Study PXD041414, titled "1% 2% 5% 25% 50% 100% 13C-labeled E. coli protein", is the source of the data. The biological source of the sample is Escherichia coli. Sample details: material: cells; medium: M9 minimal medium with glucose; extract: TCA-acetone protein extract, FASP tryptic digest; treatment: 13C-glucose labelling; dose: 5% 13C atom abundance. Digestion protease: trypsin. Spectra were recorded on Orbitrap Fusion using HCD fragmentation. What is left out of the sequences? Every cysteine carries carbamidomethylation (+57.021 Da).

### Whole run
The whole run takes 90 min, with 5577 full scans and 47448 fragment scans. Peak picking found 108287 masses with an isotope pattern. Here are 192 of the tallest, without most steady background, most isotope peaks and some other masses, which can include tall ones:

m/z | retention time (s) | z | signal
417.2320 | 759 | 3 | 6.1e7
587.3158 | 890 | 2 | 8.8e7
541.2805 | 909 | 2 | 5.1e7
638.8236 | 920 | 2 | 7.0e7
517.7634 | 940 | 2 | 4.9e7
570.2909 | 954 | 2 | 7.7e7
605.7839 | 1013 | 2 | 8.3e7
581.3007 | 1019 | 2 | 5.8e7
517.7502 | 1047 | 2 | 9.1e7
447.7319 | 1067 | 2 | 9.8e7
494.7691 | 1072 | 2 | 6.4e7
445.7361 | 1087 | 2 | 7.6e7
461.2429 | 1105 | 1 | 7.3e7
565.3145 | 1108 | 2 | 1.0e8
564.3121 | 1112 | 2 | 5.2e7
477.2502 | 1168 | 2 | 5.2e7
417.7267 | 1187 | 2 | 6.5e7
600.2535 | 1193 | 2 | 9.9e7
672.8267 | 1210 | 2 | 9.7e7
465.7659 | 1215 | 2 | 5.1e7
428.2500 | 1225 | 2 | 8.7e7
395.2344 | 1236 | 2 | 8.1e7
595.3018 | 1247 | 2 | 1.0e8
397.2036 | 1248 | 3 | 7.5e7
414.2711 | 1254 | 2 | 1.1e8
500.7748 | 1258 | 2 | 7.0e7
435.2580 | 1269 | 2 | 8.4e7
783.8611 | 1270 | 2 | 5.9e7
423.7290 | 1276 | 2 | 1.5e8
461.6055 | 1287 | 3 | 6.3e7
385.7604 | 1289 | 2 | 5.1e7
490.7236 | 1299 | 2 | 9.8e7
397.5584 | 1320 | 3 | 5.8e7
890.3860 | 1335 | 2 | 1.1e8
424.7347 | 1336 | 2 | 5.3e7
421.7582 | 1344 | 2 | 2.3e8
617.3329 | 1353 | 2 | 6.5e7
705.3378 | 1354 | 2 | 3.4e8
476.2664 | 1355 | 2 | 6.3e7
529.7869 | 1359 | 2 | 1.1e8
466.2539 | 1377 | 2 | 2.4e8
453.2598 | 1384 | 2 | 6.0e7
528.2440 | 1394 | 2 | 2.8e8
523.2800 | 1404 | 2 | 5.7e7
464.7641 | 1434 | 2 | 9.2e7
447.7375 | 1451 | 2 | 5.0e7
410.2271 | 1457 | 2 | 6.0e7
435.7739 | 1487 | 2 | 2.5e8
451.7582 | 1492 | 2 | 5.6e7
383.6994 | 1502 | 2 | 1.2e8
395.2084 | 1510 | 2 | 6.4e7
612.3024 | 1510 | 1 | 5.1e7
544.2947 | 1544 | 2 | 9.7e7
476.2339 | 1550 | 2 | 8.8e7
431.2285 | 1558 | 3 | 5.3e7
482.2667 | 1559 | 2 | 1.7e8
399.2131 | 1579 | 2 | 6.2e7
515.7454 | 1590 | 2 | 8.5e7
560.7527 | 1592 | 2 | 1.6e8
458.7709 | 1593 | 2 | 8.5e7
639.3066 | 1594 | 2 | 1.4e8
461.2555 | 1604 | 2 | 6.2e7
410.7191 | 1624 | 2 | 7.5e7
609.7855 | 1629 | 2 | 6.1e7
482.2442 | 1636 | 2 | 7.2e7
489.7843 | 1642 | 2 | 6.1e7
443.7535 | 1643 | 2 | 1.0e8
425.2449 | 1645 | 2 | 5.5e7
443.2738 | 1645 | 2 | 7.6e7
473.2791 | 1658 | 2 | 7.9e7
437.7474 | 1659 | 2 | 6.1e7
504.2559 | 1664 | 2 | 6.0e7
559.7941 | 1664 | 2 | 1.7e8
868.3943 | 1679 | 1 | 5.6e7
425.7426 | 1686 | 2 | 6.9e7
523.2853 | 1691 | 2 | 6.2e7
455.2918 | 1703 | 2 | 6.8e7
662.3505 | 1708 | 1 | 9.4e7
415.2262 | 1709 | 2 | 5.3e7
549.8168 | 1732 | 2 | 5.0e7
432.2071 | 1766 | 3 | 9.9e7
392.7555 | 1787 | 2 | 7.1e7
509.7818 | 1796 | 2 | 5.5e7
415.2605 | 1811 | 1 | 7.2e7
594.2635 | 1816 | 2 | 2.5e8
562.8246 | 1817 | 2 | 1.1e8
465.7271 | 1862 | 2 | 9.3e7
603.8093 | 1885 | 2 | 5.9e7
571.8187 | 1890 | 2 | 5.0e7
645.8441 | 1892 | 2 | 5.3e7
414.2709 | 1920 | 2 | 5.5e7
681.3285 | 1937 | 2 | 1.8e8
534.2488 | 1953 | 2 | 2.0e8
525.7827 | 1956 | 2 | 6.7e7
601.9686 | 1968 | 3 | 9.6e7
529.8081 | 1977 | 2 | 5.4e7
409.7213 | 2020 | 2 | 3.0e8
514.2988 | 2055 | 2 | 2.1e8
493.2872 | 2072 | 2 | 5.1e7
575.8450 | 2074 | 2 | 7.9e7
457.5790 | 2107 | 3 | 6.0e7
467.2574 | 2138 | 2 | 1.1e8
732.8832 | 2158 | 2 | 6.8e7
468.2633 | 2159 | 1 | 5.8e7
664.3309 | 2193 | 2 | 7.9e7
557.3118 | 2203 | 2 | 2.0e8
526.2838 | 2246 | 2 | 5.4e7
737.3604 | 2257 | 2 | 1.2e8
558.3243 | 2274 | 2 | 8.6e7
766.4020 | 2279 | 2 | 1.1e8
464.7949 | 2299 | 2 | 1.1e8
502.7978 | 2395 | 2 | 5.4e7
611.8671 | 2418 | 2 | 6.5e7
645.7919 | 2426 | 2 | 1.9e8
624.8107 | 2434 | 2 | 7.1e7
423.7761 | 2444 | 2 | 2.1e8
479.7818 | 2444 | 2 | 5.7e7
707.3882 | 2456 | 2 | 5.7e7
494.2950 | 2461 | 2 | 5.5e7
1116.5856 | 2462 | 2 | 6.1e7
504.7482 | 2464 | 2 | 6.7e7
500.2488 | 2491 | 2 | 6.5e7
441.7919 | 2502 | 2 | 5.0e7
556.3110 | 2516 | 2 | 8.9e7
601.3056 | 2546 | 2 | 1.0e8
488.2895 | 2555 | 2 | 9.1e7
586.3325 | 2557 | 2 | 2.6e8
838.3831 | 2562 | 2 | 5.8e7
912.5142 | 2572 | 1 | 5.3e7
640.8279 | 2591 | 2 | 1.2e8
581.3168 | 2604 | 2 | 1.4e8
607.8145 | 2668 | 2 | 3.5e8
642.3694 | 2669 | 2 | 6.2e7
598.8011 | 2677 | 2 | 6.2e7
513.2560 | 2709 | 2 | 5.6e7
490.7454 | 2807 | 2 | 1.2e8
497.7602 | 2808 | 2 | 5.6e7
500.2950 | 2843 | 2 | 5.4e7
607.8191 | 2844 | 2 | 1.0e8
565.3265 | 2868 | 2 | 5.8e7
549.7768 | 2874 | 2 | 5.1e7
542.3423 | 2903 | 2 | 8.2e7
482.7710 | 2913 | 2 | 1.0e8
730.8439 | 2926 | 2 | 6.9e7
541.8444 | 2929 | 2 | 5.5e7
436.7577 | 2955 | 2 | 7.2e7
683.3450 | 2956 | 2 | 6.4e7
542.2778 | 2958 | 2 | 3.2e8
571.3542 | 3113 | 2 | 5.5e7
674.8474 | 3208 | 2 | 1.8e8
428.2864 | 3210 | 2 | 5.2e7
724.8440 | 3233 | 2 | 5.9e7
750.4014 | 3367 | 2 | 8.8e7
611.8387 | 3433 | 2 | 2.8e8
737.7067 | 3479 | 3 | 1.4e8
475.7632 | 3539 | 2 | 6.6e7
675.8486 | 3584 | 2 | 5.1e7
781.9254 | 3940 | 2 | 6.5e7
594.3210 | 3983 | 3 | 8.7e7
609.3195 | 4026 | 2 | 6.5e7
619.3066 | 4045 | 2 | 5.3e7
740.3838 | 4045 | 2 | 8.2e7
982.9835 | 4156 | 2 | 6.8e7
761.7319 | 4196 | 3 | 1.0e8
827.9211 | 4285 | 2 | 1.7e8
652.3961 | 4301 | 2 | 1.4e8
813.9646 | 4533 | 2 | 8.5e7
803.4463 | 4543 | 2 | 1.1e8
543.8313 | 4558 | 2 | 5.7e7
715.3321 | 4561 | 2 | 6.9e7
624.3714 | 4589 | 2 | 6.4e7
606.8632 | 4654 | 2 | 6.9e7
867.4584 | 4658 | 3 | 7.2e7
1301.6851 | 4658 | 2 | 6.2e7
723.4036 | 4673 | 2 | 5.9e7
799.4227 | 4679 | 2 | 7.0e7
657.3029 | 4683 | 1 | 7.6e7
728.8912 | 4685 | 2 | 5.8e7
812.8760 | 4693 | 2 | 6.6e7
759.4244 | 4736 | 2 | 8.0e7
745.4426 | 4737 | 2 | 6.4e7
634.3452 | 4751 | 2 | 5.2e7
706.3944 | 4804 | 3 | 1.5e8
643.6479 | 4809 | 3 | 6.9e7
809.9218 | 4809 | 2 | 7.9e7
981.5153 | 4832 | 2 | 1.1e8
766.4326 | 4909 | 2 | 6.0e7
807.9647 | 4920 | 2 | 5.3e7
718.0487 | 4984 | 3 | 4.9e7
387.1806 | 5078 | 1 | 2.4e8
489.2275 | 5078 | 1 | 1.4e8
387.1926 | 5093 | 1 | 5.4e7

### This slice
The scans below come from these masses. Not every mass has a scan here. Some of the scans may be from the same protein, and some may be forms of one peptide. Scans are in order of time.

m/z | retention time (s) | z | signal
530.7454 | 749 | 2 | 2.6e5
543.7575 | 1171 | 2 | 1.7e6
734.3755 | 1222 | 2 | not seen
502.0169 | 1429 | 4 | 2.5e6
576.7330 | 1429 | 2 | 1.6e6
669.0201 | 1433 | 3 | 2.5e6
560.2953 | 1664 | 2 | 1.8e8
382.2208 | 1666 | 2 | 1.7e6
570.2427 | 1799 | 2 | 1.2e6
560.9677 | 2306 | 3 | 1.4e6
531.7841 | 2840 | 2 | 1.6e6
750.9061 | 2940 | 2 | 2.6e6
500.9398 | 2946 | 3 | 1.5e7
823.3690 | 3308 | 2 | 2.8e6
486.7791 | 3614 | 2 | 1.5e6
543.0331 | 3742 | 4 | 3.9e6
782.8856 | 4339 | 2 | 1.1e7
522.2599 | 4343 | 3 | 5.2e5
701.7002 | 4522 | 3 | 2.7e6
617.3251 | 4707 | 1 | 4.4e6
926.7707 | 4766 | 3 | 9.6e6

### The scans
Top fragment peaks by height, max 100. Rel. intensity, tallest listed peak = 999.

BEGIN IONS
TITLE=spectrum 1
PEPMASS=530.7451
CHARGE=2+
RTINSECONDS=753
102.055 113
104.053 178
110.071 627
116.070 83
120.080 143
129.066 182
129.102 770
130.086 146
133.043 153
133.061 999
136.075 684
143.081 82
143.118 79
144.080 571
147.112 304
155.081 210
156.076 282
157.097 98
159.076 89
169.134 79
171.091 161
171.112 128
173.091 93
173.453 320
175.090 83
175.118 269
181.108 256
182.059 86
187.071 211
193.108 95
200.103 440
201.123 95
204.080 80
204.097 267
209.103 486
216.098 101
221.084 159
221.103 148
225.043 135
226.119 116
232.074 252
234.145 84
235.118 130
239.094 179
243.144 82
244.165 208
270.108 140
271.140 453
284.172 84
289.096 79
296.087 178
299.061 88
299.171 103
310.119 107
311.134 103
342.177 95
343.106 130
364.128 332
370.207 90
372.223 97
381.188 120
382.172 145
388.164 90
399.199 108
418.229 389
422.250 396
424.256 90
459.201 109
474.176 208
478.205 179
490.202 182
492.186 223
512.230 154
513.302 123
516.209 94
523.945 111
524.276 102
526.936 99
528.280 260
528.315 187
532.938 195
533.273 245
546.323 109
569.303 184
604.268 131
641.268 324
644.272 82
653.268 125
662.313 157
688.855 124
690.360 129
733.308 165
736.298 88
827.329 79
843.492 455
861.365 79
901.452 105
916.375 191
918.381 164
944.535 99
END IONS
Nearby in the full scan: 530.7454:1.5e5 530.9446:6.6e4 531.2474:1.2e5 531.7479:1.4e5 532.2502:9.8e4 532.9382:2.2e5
Annotation: b2 (129.066), imm. C(cam) (133.043), y1 (133.061), y2-17 (187.071), b3 (200.103), y2 (204.097), a4 (243.144), b4 (271.140), y3 (364.128), b5-18 (381.188), b5-17 (382.172), b5 (399.199), y4-18 (474.176), y4 (492.186), b7 (569.303)
Rank 1: GAAAQAVQCAN - confident

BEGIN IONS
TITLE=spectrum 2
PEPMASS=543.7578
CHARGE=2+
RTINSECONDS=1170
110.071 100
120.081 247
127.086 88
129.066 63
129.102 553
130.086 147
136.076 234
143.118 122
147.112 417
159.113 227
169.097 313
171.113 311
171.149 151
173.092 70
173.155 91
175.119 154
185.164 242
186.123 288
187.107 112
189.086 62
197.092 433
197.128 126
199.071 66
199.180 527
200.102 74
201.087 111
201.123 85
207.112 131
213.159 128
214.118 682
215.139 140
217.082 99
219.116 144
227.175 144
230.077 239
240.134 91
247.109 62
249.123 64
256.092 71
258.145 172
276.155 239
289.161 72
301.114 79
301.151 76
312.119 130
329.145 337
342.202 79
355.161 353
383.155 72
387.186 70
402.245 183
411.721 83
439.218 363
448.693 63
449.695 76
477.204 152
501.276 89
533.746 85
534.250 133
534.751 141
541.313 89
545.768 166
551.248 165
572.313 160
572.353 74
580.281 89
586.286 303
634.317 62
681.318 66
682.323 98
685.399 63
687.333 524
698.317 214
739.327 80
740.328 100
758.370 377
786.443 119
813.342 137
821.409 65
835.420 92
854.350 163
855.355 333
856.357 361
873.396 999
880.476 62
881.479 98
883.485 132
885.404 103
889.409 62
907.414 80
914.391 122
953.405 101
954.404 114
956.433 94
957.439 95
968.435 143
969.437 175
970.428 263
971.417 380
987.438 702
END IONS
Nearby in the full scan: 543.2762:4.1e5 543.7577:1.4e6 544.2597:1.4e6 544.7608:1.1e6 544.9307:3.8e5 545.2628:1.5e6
Annotation: imm. F (120.081), y1-18 (129.102), y1-17 (130.086), imm. Y (136.076), y1 (147.112), internal AT (173.092), a2 (186.123), b2-17 (197.092), b2 (214.118), internal ND (230.077), internal TF (249.123), y2-18 (258.145), y2 (276.155), internal NDA (301.114), a3 (301.151), b3-17 (312.119), b3 (329.145), b4-17 (383.155), y3 (439.218), p-18^2 (534.751), y4 (586.286), y5 (687.333), y6 (758.370), y7 (873.396), y8-18 (969.437), y8 (987.438)
Rank 1: VNDATFYEK - confident
Looks chimeric with: EAVTLASPAAR [z=2] - y1 (175.119), b2 (201.087), y5 (501.276), y6 (572.313), y7 (685.399), y8 (786.443)

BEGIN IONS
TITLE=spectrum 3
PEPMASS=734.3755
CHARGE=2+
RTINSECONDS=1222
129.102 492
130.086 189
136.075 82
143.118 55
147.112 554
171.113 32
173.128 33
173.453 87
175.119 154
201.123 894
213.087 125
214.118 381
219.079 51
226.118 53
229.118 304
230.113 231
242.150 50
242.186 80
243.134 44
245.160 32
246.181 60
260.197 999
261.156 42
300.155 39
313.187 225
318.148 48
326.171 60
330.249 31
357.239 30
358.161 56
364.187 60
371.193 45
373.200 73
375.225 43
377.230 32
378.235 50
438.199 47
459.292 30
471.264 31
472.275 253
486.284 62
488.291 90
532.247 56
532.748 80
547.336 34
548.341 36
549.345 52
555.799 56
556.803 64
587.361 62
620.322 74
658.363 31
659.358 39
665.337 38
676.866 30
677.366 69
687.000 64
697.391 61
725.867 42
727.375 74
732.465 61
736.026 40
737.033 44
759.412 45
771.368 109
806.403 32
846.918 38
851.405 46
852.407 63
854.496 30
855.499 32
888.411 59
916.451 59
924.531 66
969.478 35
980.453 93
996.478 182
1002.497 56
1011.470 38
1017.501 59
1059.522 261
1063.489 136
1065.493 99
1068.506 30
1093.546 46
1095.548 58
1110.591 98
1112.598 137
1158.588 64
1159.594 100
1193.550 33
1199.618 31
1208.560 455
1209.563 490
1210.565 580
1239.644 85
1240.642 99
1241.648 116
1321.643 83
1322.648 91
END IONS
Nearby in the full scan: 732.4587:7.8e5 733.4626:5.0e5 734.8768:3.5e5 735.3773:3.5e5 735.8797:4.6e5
Annotation: y1-18 (129.102), y1-17 (130.086), y1 (147.112), a2 (201.123), internal PD (213.087), internal PQ (226.118), b2 (229.118), y2-18 (242.186), internal IE (243.134), y2 (260.197), internal IEG (300.155), internal PDI (326.171), b3 (358.161), y3 (375.225), internal PQPD (438.199), y4 (472.275), y10^2 (555.799), y11^2 (620.322), y12^2 (676.866), y6 (697.391), p-17^2 (725.867), b7 (771.368), b8-17 (851.405), y8 (924.531), b9 (996.478), b10 (1093.546), y10 (1110.591), b11 (1208.560), b11+i (1209.563), b11+2i (1210.565), y11 (1239.644), y11+i (1240.642), y11+2i (1241.648), b12 (1321.643), b12+i (1322.648)
Rank 1: DIEGEARPQPDIK - confident

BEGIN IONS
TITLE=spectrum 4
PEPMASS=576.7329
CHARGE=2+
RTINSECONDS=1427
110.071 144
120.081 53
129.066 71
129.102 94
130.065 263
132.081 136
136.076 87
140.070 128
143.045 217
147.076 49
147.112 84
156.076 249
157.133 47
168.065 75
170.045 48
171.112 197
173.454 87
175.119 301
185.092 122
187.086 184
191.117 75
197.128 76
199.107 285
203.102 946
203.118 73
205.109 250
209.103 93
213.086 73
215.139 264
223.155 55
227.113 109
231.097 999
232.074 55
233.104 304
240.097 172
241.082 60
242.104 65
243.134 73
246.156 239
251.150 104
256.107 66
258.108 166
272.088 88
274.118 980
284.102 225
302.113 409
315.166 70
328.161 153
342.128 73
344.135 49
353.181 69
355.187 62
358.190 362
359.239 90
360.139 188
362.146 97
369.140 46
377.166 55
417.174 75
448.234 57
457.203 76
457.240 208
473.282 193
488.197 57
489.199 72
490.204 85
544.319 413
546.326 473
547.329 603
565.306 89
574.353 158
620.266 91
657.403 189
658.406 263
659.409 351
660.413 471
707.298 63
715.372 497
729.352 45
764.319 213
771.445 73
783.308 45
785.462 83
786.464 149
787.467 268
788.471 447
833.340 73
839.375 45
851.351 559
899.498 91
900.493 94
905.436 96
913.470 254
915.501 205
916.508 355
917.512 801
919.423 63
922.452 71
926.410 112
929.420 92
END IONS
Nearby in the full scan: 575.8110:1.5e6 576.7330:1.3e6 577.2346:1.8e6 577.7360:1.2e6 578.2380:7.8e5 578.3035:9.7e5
Annotation: imm. H (110.071), imm. Y (136.076), y1 (156.076), y2-18 (209.103), y2 (227.113), a2 (274.118), b2-18 (284.102), b2 (302.113), y3 (328.161), y8-18^2 (417.174), y4 (457.203), y5 (620.266), y6 (707.298), y7 (764.319), y8-18 (833.340), y8 (851.351)
Rank 1: DWSGSYETAH - confident

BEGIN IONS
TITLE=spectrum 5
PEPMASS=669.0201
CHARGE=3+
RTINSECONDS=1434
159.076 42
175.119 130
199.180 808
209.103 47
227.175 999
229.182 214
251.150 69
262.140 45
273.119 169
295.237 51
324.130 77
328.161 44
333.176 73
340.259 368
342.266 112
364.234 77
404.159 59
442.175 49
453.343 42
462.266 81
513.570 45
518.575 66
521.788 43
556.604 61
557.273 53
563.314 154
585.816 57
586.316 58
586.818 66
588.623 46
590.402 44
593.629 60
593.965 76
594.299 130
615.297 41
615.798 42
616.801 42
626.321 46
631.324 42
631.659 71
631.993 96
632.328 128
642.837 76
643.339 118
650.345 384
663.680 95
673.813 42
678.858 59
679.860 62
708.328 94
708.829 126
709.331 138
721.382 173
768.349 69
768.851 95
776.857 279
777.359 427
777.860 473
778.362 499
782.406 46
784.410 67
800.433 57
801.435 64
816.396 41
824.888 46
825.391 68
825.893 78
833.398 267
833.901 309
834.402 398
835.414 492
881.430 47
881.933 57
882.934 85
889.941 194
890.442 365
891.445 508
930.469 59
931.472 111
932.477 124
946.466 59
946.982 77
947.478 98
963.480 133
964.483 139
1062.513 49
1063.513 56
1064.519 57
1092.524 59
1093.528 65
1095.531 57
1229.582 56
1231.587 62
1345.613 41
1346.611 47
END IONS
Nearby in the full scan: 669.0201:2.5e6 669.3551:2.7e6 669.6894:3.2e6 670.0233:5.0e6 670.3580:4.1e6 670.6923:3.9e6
Annotation: internal AS (159.076), y1 (175.119), a2 (199.180), internal HA (209.103), b2 (227.175), internal LH (251.150), internal NAS (273.119), internal HAD (324.130), b3 (340.259), internal ILH (364.234), b4 (453.343), y4 (462.266), b9^2 (521.788), y5 (563.314), b10^2 (585.816), b10^2+i (586.316), b10^2+2i (586.818), b5 (590.402), y16^3 (593.629), y16^3+i (593.965), y16^3+2i (594.299), y11^2 (615.297), y11^2+i (615.798), y17^3 (631.324), y17^3+i (631.659), y17^3+2i (631.993), y6-18 (632.328), b11^2 (642.837), b11^2+i (643.339), y6 (650.345), y13^2 (708.328), y13^2+i (708.829), y13^2+2i (709.331), y7 (721.382), y14-17^2 (768.349), y14-17^2+i (768.851), y14^2 (776.857), y14^2+i (777.359), y14^2+2i (777.860), y14^2+3i (778.362), y15-17^2 (824.888), y15-17^2+i (825.391), y15-17^2+2i (825.893), y15^2 (833.398), y15^2+i (833.901), y15^2+2i (834.402), y16-17^2 (881.430), y16-17^2+i (881.933), y16^2 (889.941), y16^2+i (890.442), y9 (963.480), y9+i (964.483), y10 (1092.524), y10+i (1093.528), y11 (1229.582)
Rank 1: ILILHADHEQNASTSTVR - confident

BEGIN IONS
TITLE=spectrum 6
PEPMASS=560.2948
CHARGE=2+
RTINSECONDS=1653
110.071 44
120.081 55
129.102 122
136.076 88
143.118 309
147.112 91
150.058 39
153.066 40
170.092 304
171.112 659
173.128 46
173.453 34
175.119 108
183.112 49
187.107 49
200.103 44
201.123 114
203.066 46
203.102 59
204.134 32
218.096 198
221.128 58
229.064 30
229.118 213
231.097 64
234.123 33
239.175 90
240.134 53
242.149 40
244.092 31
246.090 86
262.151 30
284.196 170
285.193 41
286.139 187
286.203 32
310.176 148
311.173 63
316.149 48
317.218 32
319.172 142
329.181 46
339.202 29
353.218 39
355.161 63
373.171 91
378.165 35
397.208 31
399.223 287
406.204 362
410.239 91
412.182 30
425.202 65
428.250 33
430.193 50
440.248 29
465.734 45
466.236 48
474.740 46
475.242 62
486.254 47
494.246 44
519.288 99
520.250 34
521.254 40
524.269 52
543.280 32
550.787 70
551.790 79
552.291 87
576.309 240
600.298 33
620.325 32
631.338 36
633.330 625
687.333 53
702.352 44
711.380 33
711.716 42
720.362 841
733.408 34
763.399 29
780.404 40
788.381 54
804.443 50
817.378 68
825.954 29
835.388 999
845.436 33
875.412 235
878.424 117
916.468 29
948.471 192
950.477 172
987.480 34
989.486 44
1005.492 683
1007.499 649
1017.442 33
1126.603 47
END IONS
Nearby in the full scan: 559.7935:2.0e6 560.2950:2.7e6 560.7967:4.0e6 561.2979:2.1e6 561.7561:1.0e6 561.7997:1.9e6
Annotation: a2 (129.102), y1 (175.119), b3 (286.139), b4 (399.223), b5 (486.254), b6 (543.280), b7 (600.298)
Rank 1: VGELSGGERGR as its M+3 isotope - doubtful

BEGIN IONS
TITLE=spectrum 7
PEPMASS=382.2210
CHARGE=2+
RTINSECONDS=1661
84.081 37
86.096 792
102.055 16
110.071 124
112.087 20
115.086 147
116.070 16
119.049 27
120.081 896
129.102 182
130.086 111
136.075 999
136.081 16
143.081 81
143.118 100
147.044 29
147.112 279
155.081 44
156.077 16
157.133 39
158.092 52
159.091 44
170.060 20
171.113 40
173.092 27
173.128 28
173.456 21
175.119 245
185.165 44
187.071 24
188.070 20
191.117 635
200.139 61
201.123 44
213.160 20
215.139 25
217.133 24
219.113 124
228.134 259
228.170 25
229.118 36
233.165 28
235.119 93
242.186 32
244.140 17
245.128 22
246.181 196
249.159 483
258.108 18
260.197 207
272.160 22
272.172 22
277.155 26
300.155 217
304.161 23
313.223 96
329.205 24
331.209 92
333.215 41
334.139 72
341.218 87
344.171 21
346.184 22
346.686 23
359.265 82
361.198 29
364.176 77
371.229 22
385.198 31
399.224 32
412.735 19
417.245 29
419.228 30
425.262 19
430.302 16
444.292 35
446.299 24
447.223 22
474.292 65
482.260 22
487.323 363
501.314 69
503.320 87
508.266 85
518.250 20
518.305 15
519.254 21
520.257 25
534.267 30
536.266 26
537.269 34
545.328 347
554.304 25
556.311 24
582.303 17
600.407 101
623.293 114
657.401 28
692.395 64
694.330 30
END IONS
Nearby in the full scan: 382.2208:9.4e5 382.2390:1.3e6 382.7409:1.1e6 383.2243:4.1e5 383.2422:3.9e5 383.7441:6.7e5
Annotation: imm. K-17 (84.081), imm. L/I (86.096), imm. F (120.081), y1-18 (129.102), y1-17 (130.086), y1 (147.112), a2 (191.117), b2 (219.113), y2-18 (228.170), y2 (246.181), internal ADI (300.155), internal FAD (334.139), y3 (359.265), internal ADIV (399.224), internal FADI (447.223), y4 (474.292), y5 (545.328), y6 (692.395)
Rank 1: AFADIVK - confident

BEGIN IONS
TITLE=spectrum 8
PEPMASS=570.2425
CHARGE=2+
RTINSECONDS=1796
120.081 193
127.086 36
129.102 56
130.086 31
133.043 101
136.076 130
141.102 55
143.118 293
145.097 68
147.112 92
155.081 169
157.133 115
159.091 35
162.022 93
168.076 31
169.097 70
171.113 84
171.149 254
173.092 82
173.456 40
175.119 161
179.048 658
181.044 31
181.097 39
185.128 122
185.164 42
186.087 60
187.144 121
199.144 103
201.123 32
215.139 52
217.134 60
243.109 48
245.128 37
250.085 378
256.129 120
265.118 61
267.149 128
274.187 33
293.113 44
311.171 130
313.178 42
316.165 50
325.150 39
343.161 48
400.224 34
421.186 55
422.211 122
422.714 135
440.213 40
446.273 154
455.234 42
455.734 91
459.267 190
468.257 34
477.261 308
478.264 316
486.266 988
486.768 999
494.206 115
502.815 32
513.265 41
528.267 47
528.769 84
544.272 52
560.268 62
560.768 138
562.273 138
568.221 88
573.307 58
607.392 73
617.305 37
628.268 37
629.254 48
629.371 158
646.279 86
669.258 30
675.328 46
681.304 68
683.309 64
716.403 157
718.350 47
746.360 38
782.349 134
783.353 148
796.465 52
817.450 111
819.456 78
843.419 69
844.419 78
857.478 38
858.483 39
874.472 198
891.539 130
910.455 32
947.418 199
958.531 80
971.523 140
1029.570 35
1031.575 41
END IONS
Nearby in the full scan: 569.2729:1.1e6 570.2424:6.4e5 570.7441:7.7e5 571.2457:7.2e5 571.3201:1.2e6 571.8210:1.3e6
Annotation: imm. F (120.081), imm. C(cam) (133.043), a2 (145.097), b2-18 (155.081), b2 (173.092), y1 (179.048), y2 (250.085), y4 (494.206), b8-18 (628.268), b8-17 (629.254), b8 (646.279)
Rank 1: TAGSSGANPFAC - leaning

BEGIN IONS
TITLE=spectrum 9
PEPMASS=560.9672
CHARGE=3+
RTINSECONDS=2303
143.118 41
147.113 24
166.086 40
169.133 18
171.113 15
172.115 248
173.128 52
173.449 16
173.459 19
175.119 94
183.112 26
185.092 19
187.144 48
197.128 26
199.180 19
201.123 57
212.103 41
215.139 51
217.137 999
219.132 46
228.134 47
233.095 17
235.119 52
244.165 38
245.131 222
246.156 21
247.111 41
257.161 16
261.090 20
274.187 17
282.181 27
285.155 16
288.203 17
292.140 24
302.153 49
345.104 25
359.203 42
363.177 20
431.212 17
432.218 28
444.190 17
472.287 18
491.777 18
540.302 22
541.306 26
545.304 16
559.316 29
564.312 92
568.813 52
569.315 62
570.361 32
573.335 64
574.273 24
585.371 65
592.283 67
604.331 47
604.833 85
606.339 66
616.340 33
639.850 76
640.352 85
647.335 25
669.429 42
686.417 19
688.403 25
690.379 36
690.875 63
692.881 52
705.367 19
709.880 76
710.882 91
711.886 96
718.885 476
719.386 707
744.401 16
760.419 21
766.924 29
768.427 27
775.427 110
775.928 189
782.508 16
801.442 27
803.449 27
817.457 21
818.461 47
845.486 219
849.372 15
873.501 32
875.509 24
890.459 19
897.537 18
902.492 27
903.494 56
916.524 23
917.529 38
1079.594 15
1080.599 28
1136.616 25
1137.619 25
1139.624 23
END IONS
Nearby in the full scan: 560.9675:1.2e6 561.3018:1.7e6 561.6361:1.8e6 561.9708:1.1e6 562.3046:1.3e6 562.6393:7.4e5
Annotation: internal LG-28 (143.118), internal LG (171.113), y1 (175.119), internal TI-28 (187.144), internal TI-18 (197.128), internal TI (215.139), a2 (217.137), internal PH (235.119), b2 (245.131), y2-17 (257.161), y2 (274.187), internal GPH (292.140), b3 (302.153), internal AGPH (363.177), y8^2 (491.777), y9^2 (540.302), y10^2 (568.813), y10^2+i (569.315), y5 (585.371), internal PHPYP (592.283), y11^2 (604.331), y12^2 (639.850), y12^2+i (640.352), y13^2 (690.379), y14-18^2 (709.880), y14^2 (718.885), y14^2+i (719.386), y15^2 (775.427), y15^2+i (775.928), y7 (845.486), y9 (1079.594), y10 (1136.616), y10+i (1137.619)
Rank 1: MLGTAAGPHPYPTIVR - confident

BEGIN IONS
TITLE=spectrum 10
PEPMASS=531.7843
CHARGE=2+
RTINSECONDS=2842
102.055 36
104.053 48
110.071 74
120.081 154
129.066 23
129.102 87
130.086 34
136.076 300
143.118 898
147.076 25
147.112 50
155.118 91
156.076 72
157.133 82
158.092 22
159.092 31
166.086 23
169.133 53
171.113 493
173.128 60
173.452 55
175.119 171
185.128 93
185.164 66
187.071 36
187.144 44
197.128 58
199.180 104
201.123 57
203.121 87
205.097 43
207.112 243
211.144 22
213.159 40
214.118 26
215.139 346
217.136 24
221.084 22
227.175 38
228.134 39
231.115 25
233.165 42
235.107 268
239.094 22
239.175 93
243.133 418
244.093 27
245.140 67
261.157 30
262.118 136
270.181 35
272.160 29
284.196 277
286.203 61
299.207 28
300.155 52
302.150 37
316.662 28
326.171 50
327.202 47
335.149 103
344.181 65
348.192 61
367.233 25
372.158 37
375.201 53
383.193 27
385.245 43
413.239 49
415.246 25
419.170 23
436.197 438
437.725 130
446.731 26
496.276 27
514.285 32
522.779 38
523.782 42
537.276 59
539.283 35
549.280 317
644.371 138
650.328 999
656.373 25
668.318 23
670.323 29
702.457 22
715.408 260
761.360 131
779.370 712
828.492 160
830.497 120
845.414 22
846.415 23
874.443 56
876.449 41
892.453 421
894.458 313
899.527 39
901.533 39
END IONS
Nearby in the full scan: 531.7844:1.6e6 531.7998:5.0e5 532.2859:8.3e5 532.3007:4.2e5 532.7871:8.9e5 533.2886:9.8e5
Annotation: imm. E (102.055), a2 (143.118), y1-17 (158.092), b2 (171.113), y1 (175.119), internal TI-28 (187.144), internal TI-18 (197.128), internal IL-28 (199.180), internal TI (215.139), internal IL (227.175), internal LE (243.133), b3 (284.196), y5-18^2 (316.662), internal LET-18 (326.171), y2 (335.149), internal LET (344.181), a4 (385.245), b4 (413.239), y3-17 (419.170), y3 (436.197), y7-18^2 (437.725), y7^2 (446.731), b5-18 (496.276), b5 (514.285), p-18^2 (522.779), y4 (549.280), y5 (650.328), y6-18 (761.360), y6 (779.370), y7-18 (874.443), y7 (892.453)
Rank 1: GILETITCR - confident

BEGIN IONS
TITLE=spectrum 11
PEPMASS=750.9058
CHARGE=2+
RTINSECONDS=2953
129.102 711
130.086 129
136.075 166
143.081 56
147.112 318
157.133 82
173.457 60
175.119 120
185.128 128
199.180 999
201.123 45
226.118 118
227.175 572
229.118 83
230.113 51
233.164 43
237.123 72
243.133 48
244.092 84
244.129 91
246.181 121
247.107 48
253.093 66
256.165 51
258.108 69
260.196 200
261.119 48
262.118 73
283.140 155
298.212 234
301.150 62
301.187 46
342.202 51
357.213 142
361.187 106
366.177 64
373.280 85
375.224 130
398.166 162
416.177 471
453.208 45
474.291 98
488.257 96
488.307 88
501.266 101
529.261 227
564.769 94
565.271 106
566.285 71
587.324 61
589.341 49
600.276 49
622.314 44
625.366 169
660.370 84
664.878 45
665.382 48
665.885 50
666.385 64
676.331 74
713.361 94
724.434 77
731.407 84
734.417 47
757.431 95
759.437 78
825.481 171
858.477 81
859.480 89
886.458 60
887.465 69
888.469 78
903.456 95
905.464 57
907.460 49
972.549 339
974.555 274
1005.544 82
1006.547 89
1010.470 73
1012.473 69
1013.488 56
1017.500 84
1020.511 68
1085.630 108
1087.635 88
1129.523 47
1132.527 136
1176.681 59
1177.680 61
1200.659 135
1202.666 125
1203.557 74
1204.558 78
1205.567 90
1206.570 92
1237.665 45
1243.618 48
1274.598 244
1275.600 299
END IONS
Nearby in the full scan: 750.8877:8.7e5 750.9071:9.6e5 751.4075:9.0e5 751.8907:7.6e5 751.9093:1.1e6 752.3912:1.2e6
Annotation: y1-18 (129.102), y1-17 (130.086), y1 (147.112), y2 (260.196), b3-18 (283.140), b3 (301.150), internal DIL (342.202), internal KDI (357.213), internal HDI (366.177), y3 (373.280), b4-18 (398.166), b4 (416.177), internal TVHD (453.208), y4 (488.307), a5 (501.266), b5 (529.261), b10^2 (564.769), b10^2+i (565.271), y5 (625.366), y11^2 (664.878), y11^2+i (665.382), y11^2+2i (665.885), y11^2+3i (666.385), b6 (676.331), y6 (724.434), y7 (825.481), y8 (972.549), y9 (1085.630), y10 (1200.659)
Rank 1: GDKDIFTVHDILK - confident
Looks chimeric with: IIAADNGDAWVEVK [z=2] - b2 (227.175), y2 (246.181), b3 (298.212), y3 (375.224), y4 (474.291), y5 (660.370), y6 (731.407), y8 (903.456), y9 (1017.500), y10 (1132.527), y11 (1203.557), y12 (1274.598)

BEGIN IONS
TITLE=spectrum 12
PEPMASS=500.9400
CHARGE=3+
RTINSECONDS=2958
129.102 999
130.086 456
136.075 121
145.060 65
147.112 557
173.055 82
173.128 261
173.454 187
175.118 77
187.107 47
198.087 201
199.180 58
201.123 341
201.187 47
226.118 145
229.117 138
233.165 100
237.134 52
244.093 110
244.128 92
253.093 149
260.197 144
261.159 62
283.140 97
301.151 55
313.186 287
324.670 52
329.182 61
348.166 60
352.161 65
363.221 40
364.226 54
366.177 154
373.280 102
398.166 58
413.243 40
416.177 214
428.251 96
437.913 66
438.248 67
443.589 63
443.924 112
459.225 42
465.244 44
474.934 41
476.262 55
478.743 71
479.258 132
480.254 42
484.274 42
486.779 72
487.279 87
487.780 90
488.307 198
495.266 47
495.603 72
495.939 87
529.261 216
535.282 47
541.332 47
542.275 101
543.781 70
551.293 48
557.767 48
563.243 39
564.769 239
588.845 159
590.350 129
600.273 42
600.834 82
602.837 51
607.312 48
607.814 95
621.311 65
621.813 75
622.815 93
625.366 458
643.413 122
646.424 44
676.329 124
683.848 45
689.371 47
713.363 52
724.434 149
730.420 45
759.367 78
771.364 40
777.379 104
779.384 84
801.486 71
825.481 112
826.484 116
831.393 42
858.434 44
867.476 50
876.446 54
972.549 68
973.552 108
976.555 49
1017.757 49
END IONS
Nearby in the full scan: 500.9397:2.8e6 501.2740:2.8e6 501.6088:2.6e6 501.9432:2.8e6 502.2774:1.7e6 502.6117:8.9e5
The same neutral mass as scan 11, at another charge and at about the same time. The peaks in common include that scan's y1, y2, y3, y4, y5, y6, y7 and y8.
Annotation: y1-18 (129.102), y1-17 (130.086), a2 (145.060), y1 (147.112), b2 (173.055), y2 (260.197), b3-18 (283.140), b3 (301.151), y5^2 (313.186), internal VHD (352.161), internal HDI (366.177), y3 (373.280), b4-18 (398.166), y7^2 (413.243), b4 (416.177), y11^3 (443.589), internal VHDI (465.244), internal HDIL (479.258), y8^2 (486.779), y8^2+i (487.279), y8^2+2i (487.780), y4 (488.307), p-17^3 (495.266), p-17^3+i (495.603), p-17^3+2i (495.939), b5 (529.261), b10^2 (564.769), y10^2 (600.834), b11^2 (621.311), b11^2+i (621.813), y5 (625.366), b6 (676.329), y6 (724.434), b7-18 (759.367), b7 (777.379), y7 (825.481), y7+i (826.484), b8-18 (858.434), b8 (876.446), y8 (972.549)
Rank 1: GDKDIFTVHDILK - confident

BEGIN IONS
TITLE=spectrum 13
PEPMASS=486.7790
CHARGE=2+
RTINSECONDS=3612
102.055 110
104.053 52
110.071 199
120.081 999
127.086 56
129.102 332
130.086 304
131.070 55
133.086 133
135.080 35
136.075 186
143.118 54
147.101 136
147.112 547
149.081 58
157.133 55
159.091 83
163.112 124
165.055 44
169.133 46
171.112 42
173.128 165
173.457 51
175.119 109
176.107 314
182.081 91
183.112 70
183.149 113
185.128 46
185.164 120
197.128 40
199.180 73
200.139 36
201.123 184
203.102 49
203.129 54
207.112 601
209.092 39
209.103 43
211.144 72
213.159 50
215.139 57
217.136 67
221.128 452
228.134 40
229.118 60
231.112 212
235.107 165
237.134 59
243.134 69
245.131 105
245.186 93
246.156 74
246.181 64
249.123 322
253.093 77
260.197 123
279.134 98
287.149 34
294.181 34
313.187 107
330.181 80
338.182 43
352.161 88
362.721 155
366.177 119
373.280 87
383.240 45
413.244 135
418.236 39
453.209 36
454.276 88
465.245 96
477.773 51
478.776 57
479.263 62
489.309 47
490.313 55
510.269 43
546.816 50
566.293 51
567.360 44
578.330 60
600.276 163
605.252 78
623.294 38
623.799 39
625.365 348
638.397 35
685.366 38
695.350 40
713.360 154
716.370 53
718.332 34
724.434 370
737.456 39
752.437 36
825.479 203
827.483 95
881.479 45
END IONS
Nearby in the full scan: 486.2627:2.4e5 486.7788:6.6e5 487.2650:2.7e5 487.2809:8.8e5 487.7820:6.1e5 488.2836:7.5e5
Against scan 11, this peptide measures about 528.25 Da lighter. Shared peaks include scan 11's y1, y2, y3, y5, y6 and y7.
Annotation: imm. H (110.071), imm. F (120.081), y1-18 (129.102), y1-17 (130.086), y1 (147.112), internal TV-28 (173.128), internal TV-18 (183.112), internal TV (201.123), a2 (221.128), internal DI (229.118), b2-18 (231.112), internal VH (237.134), b2 (249.123), internal HD (253.093), y2 (260.197), y5^2 (313.187), b3-18 (330.181), internal TVH (338.182), internal VHD (352.161), y6^2 (362.721), internal HDI (366.177), y3 (373.280), y7^2 (413.244), internal TVHD (453.209), internal VHDI (465.245), p-18^2 (477.773), internal HDIL (479.263), b5 (600.276), y5 (625.365), a6 (685.366), b6-18 (695.350), b6 (713.360), y6 (724.434), y7 (825.479)
Rank 1: FTVHDILK - confident

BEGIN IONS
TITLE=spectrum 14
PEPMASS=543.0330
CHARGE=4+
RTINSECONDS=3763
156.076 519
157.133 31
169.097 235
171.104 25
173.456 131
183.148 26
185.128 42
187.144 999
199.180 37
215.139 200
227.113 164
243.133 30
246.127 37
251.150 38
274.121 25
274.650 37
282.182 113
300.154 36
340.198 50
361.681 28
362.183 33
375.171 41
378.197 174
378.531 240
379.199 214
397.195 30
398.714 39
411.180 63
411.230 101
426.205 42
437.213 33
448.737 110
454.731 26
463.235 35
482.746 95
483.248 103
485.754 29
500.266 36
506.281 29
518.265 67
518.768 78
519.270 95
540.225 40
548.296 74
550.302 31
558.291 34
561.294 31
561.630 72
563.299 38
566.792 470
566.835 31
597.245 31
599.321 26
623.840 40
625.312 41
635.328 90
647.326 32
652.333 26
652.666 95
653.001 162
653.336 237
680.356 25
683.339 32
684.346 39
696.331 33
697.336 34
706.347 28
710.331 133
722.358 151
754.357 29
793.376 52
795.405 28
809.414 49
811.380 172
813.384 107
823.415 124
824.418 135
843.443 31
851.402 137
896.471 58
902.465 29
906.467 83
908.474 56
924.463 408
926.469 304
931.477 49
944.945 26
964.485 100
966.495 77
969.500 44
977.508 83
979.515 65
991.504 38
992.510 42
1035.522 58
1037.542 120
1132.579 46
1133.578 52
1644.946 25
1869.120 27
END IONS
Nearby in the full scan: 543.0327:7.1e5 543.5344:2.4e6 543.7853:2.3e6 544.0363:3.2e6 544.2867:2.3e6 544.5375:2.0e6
Annotation: y1 (156.076), internal AL-28 (157.133), internal PA (169.097), internal AL (185.128), a2 (187.144), b2 (215.139), y2 (227.113), internal LE (243.133), internal LC-28 (246.127), internal LH (251.150), internal LC (274.121), y5^2 (274.650), internal IPA (282.182), internal EGI (300.154), y3 (340.198), y7^2 (361.681), b3 (375.171), y11^3 (378.197), y11^3+i (378.531), internal CLH (411.180), y4 (411.230), y8^2 (426.205), internal LHEG (437.213), y9^2 (482.746), y9^2+i (483.248), y10^2 (518.265), y10^2+i (518.768), b9^2 (519.270), internal CLHE (540.225), y5 (548.296), y16^3 (561.294), y11^2 (566.792), b5 (625.312), y6 (635.328), y18^3 (652.333), y7 (722.358), b6 (754.357), b7-18 (793.376), b7 (811.380), y8 (851.402), a8 (896.471), b8 (924.463), y9 (964.485), y10 (1035.522), b9 (1037.542), y11 (1132.579), y11+i (1133.578)
Rank 1: TLCLHEGIIPALESSHALAH - confident

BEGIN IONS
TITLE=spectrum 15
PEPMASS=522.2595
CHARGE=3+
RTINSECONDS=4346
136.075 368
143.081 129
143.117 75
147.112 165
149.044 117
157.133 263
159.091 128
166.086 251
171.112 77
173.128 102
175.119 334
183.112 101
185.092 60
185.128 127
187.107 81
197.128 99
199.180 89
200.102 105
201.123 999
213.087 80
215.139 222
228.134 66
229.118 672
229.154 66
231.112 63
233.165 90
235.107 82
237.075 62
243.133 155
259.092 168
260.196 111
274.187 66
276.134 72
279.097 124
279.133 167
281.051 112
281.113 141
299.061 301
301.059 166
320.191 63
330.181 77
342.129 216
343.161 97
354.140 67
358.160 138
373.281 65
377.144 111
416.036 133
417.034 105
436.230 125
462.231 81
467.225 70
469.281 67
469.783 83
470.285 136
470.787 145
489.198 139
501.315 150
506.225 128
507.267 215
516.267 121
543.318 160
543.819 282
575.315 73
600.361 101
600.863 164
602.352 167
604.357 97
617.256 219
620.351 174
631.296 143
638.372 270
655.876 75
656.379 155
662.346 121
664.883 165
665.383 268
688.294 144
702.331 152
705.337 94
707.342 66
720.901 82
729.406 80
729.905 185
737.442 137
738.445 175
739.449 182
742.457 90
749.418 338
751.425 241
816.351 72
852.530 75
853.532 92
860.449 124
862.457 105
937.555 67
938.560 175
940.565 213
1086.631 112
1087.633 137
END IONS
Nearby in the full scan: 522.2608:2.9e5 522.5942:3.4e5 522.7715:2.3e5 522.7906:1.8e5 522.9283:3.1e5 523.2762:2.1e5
Annotation: y1 (147.112), a2 (185.092), b2 (213.087), y2 (260.196), b3 (342.129), y3 (373.281), b4 (489.198), y5 (602.352), b5 (617.256), b6 (688.294), y6 (749.418), b7 (816.351), y7-17 (860.449)
Rank 1: DPEFQAQFNDLLK - fairly confident

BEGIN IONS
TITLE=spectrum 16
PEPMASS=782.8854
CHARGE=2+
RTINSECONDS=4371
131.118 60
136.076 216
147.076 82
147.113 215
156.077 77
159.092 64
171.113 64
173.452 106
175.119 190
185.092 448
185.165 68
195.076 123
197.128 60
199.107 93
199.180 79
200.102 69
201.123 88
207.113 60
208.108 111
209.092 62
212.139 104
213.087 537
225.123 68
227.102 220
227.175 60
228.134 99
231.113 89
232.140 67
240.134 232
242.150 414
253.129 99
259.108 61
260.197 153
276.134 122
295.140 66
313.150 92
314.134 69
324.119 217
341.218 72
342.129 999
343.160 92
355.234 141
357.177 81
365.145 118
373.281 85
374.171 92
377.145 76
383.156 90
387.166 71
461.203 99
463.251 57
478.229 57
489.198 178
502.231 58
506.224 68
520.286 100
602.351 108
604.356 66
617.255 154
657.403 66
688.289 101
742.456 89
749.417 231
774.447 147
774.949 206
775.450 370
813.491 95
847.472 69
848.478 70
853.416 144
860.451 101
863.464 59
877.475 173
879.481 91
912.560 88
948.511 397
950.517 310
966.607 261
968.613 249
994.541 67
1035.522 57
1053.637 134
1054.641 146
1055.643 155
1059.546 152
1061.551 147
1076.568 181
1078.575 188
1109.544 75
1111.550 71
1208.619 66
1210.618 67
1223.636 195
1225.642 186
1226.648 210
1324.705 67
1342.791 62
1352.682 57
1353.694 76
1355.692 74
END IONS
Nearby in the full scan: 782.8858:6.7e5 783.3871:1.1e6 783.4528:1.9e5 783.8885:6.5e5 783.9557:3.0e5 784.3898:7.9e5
The same neutral mass as scan 15, at another charge and at about the same time. Recurring here: that scan's b4, b5, b6, y1, y2, y3, y5 and y6.
Annotation: y1 (147.113), a2 (185.092), b2-18 (195.076), b2 (213.087), y2 (260.197), a3 (314.134), b3-18 (324.119), b3 (342.129), internal NDL (343.160), y3 (373.281), internal PEF (374.171), internal FND (377.145), a4 (461.203), b4 (489.198), internal PEFQ (502.231), y5 (602.351), b5 (617.255), b6 (688.289), y6 (749.417), y7-17 (860.451), y7 (877.475), y8 (948.511), y9-17 (1059.546), y9 (1076.568), y10 (1223.636), y11 (1352.682), y11+i (1353.694)
Rank 1: DPEFQAQFNDLLK - confident

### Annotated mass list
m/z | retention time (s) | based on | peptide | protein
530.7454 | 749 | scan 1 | GAAAQAVQCAN | argC
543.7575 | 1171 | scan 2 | VNDATFYEK | argC
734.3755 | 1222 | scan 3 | DIEGEARPQPDIK | ettA
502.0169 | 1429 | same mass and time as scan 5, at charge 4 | ILILHADHEQNASTSTVR | gltA
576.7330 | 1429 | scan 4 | DWSGSYETAH | trpB
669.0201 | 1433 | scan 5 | ILILHADHEQNASTSTVR | gltA
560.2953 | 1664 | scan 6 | VGELSGGERGR as its M+3 isotope (only a guess) | ettA, if the peptide is right
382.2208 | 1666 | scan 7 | AFADIVK | fumC
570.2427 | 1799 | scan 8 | TAGSSGANPFAC (uncertain) | gltA, if the peptide is right
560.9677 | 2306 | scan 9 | MLGTAAGPHPYPTIVR | trpB
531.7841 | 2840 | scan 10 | GILETITCR | argC
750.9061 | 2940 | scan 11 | GDKDIFTVHDILK | trpB
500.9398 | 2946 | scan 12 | GDKDIFTVHDILK | trpB
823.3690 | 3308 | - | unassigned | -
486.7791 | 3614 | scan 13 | FTVHDILK | trpB
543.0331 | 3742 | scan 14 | TLCLHEGIIPALESSHALAH | trpB
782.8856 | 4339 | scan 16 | DPEFQAQFNDLLK | trpB
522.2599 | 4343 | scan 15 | DPEFQAQFNDLLK | trpB
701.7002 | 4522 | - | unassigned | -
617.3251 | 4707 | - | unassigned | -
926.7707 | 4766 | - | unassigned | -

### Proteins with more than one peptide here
- Scans 1, 2 and 10: 3 peptides of N-acetyl-gamma-glutamyl-phosphate reductase (argC, Q8X732). These scans cover residues 108-116, 238-246 and 312-322 of its 334 residues.
- Scans 4, 9, 11, 12, 13, 14, 15 and 16: 6 peptides of Tryptophan synthase beta chain (trpB, P0A879). These scans cover residues 38-50, 176-185, 187-202, 338-357 and 380-392 of its 397 residues.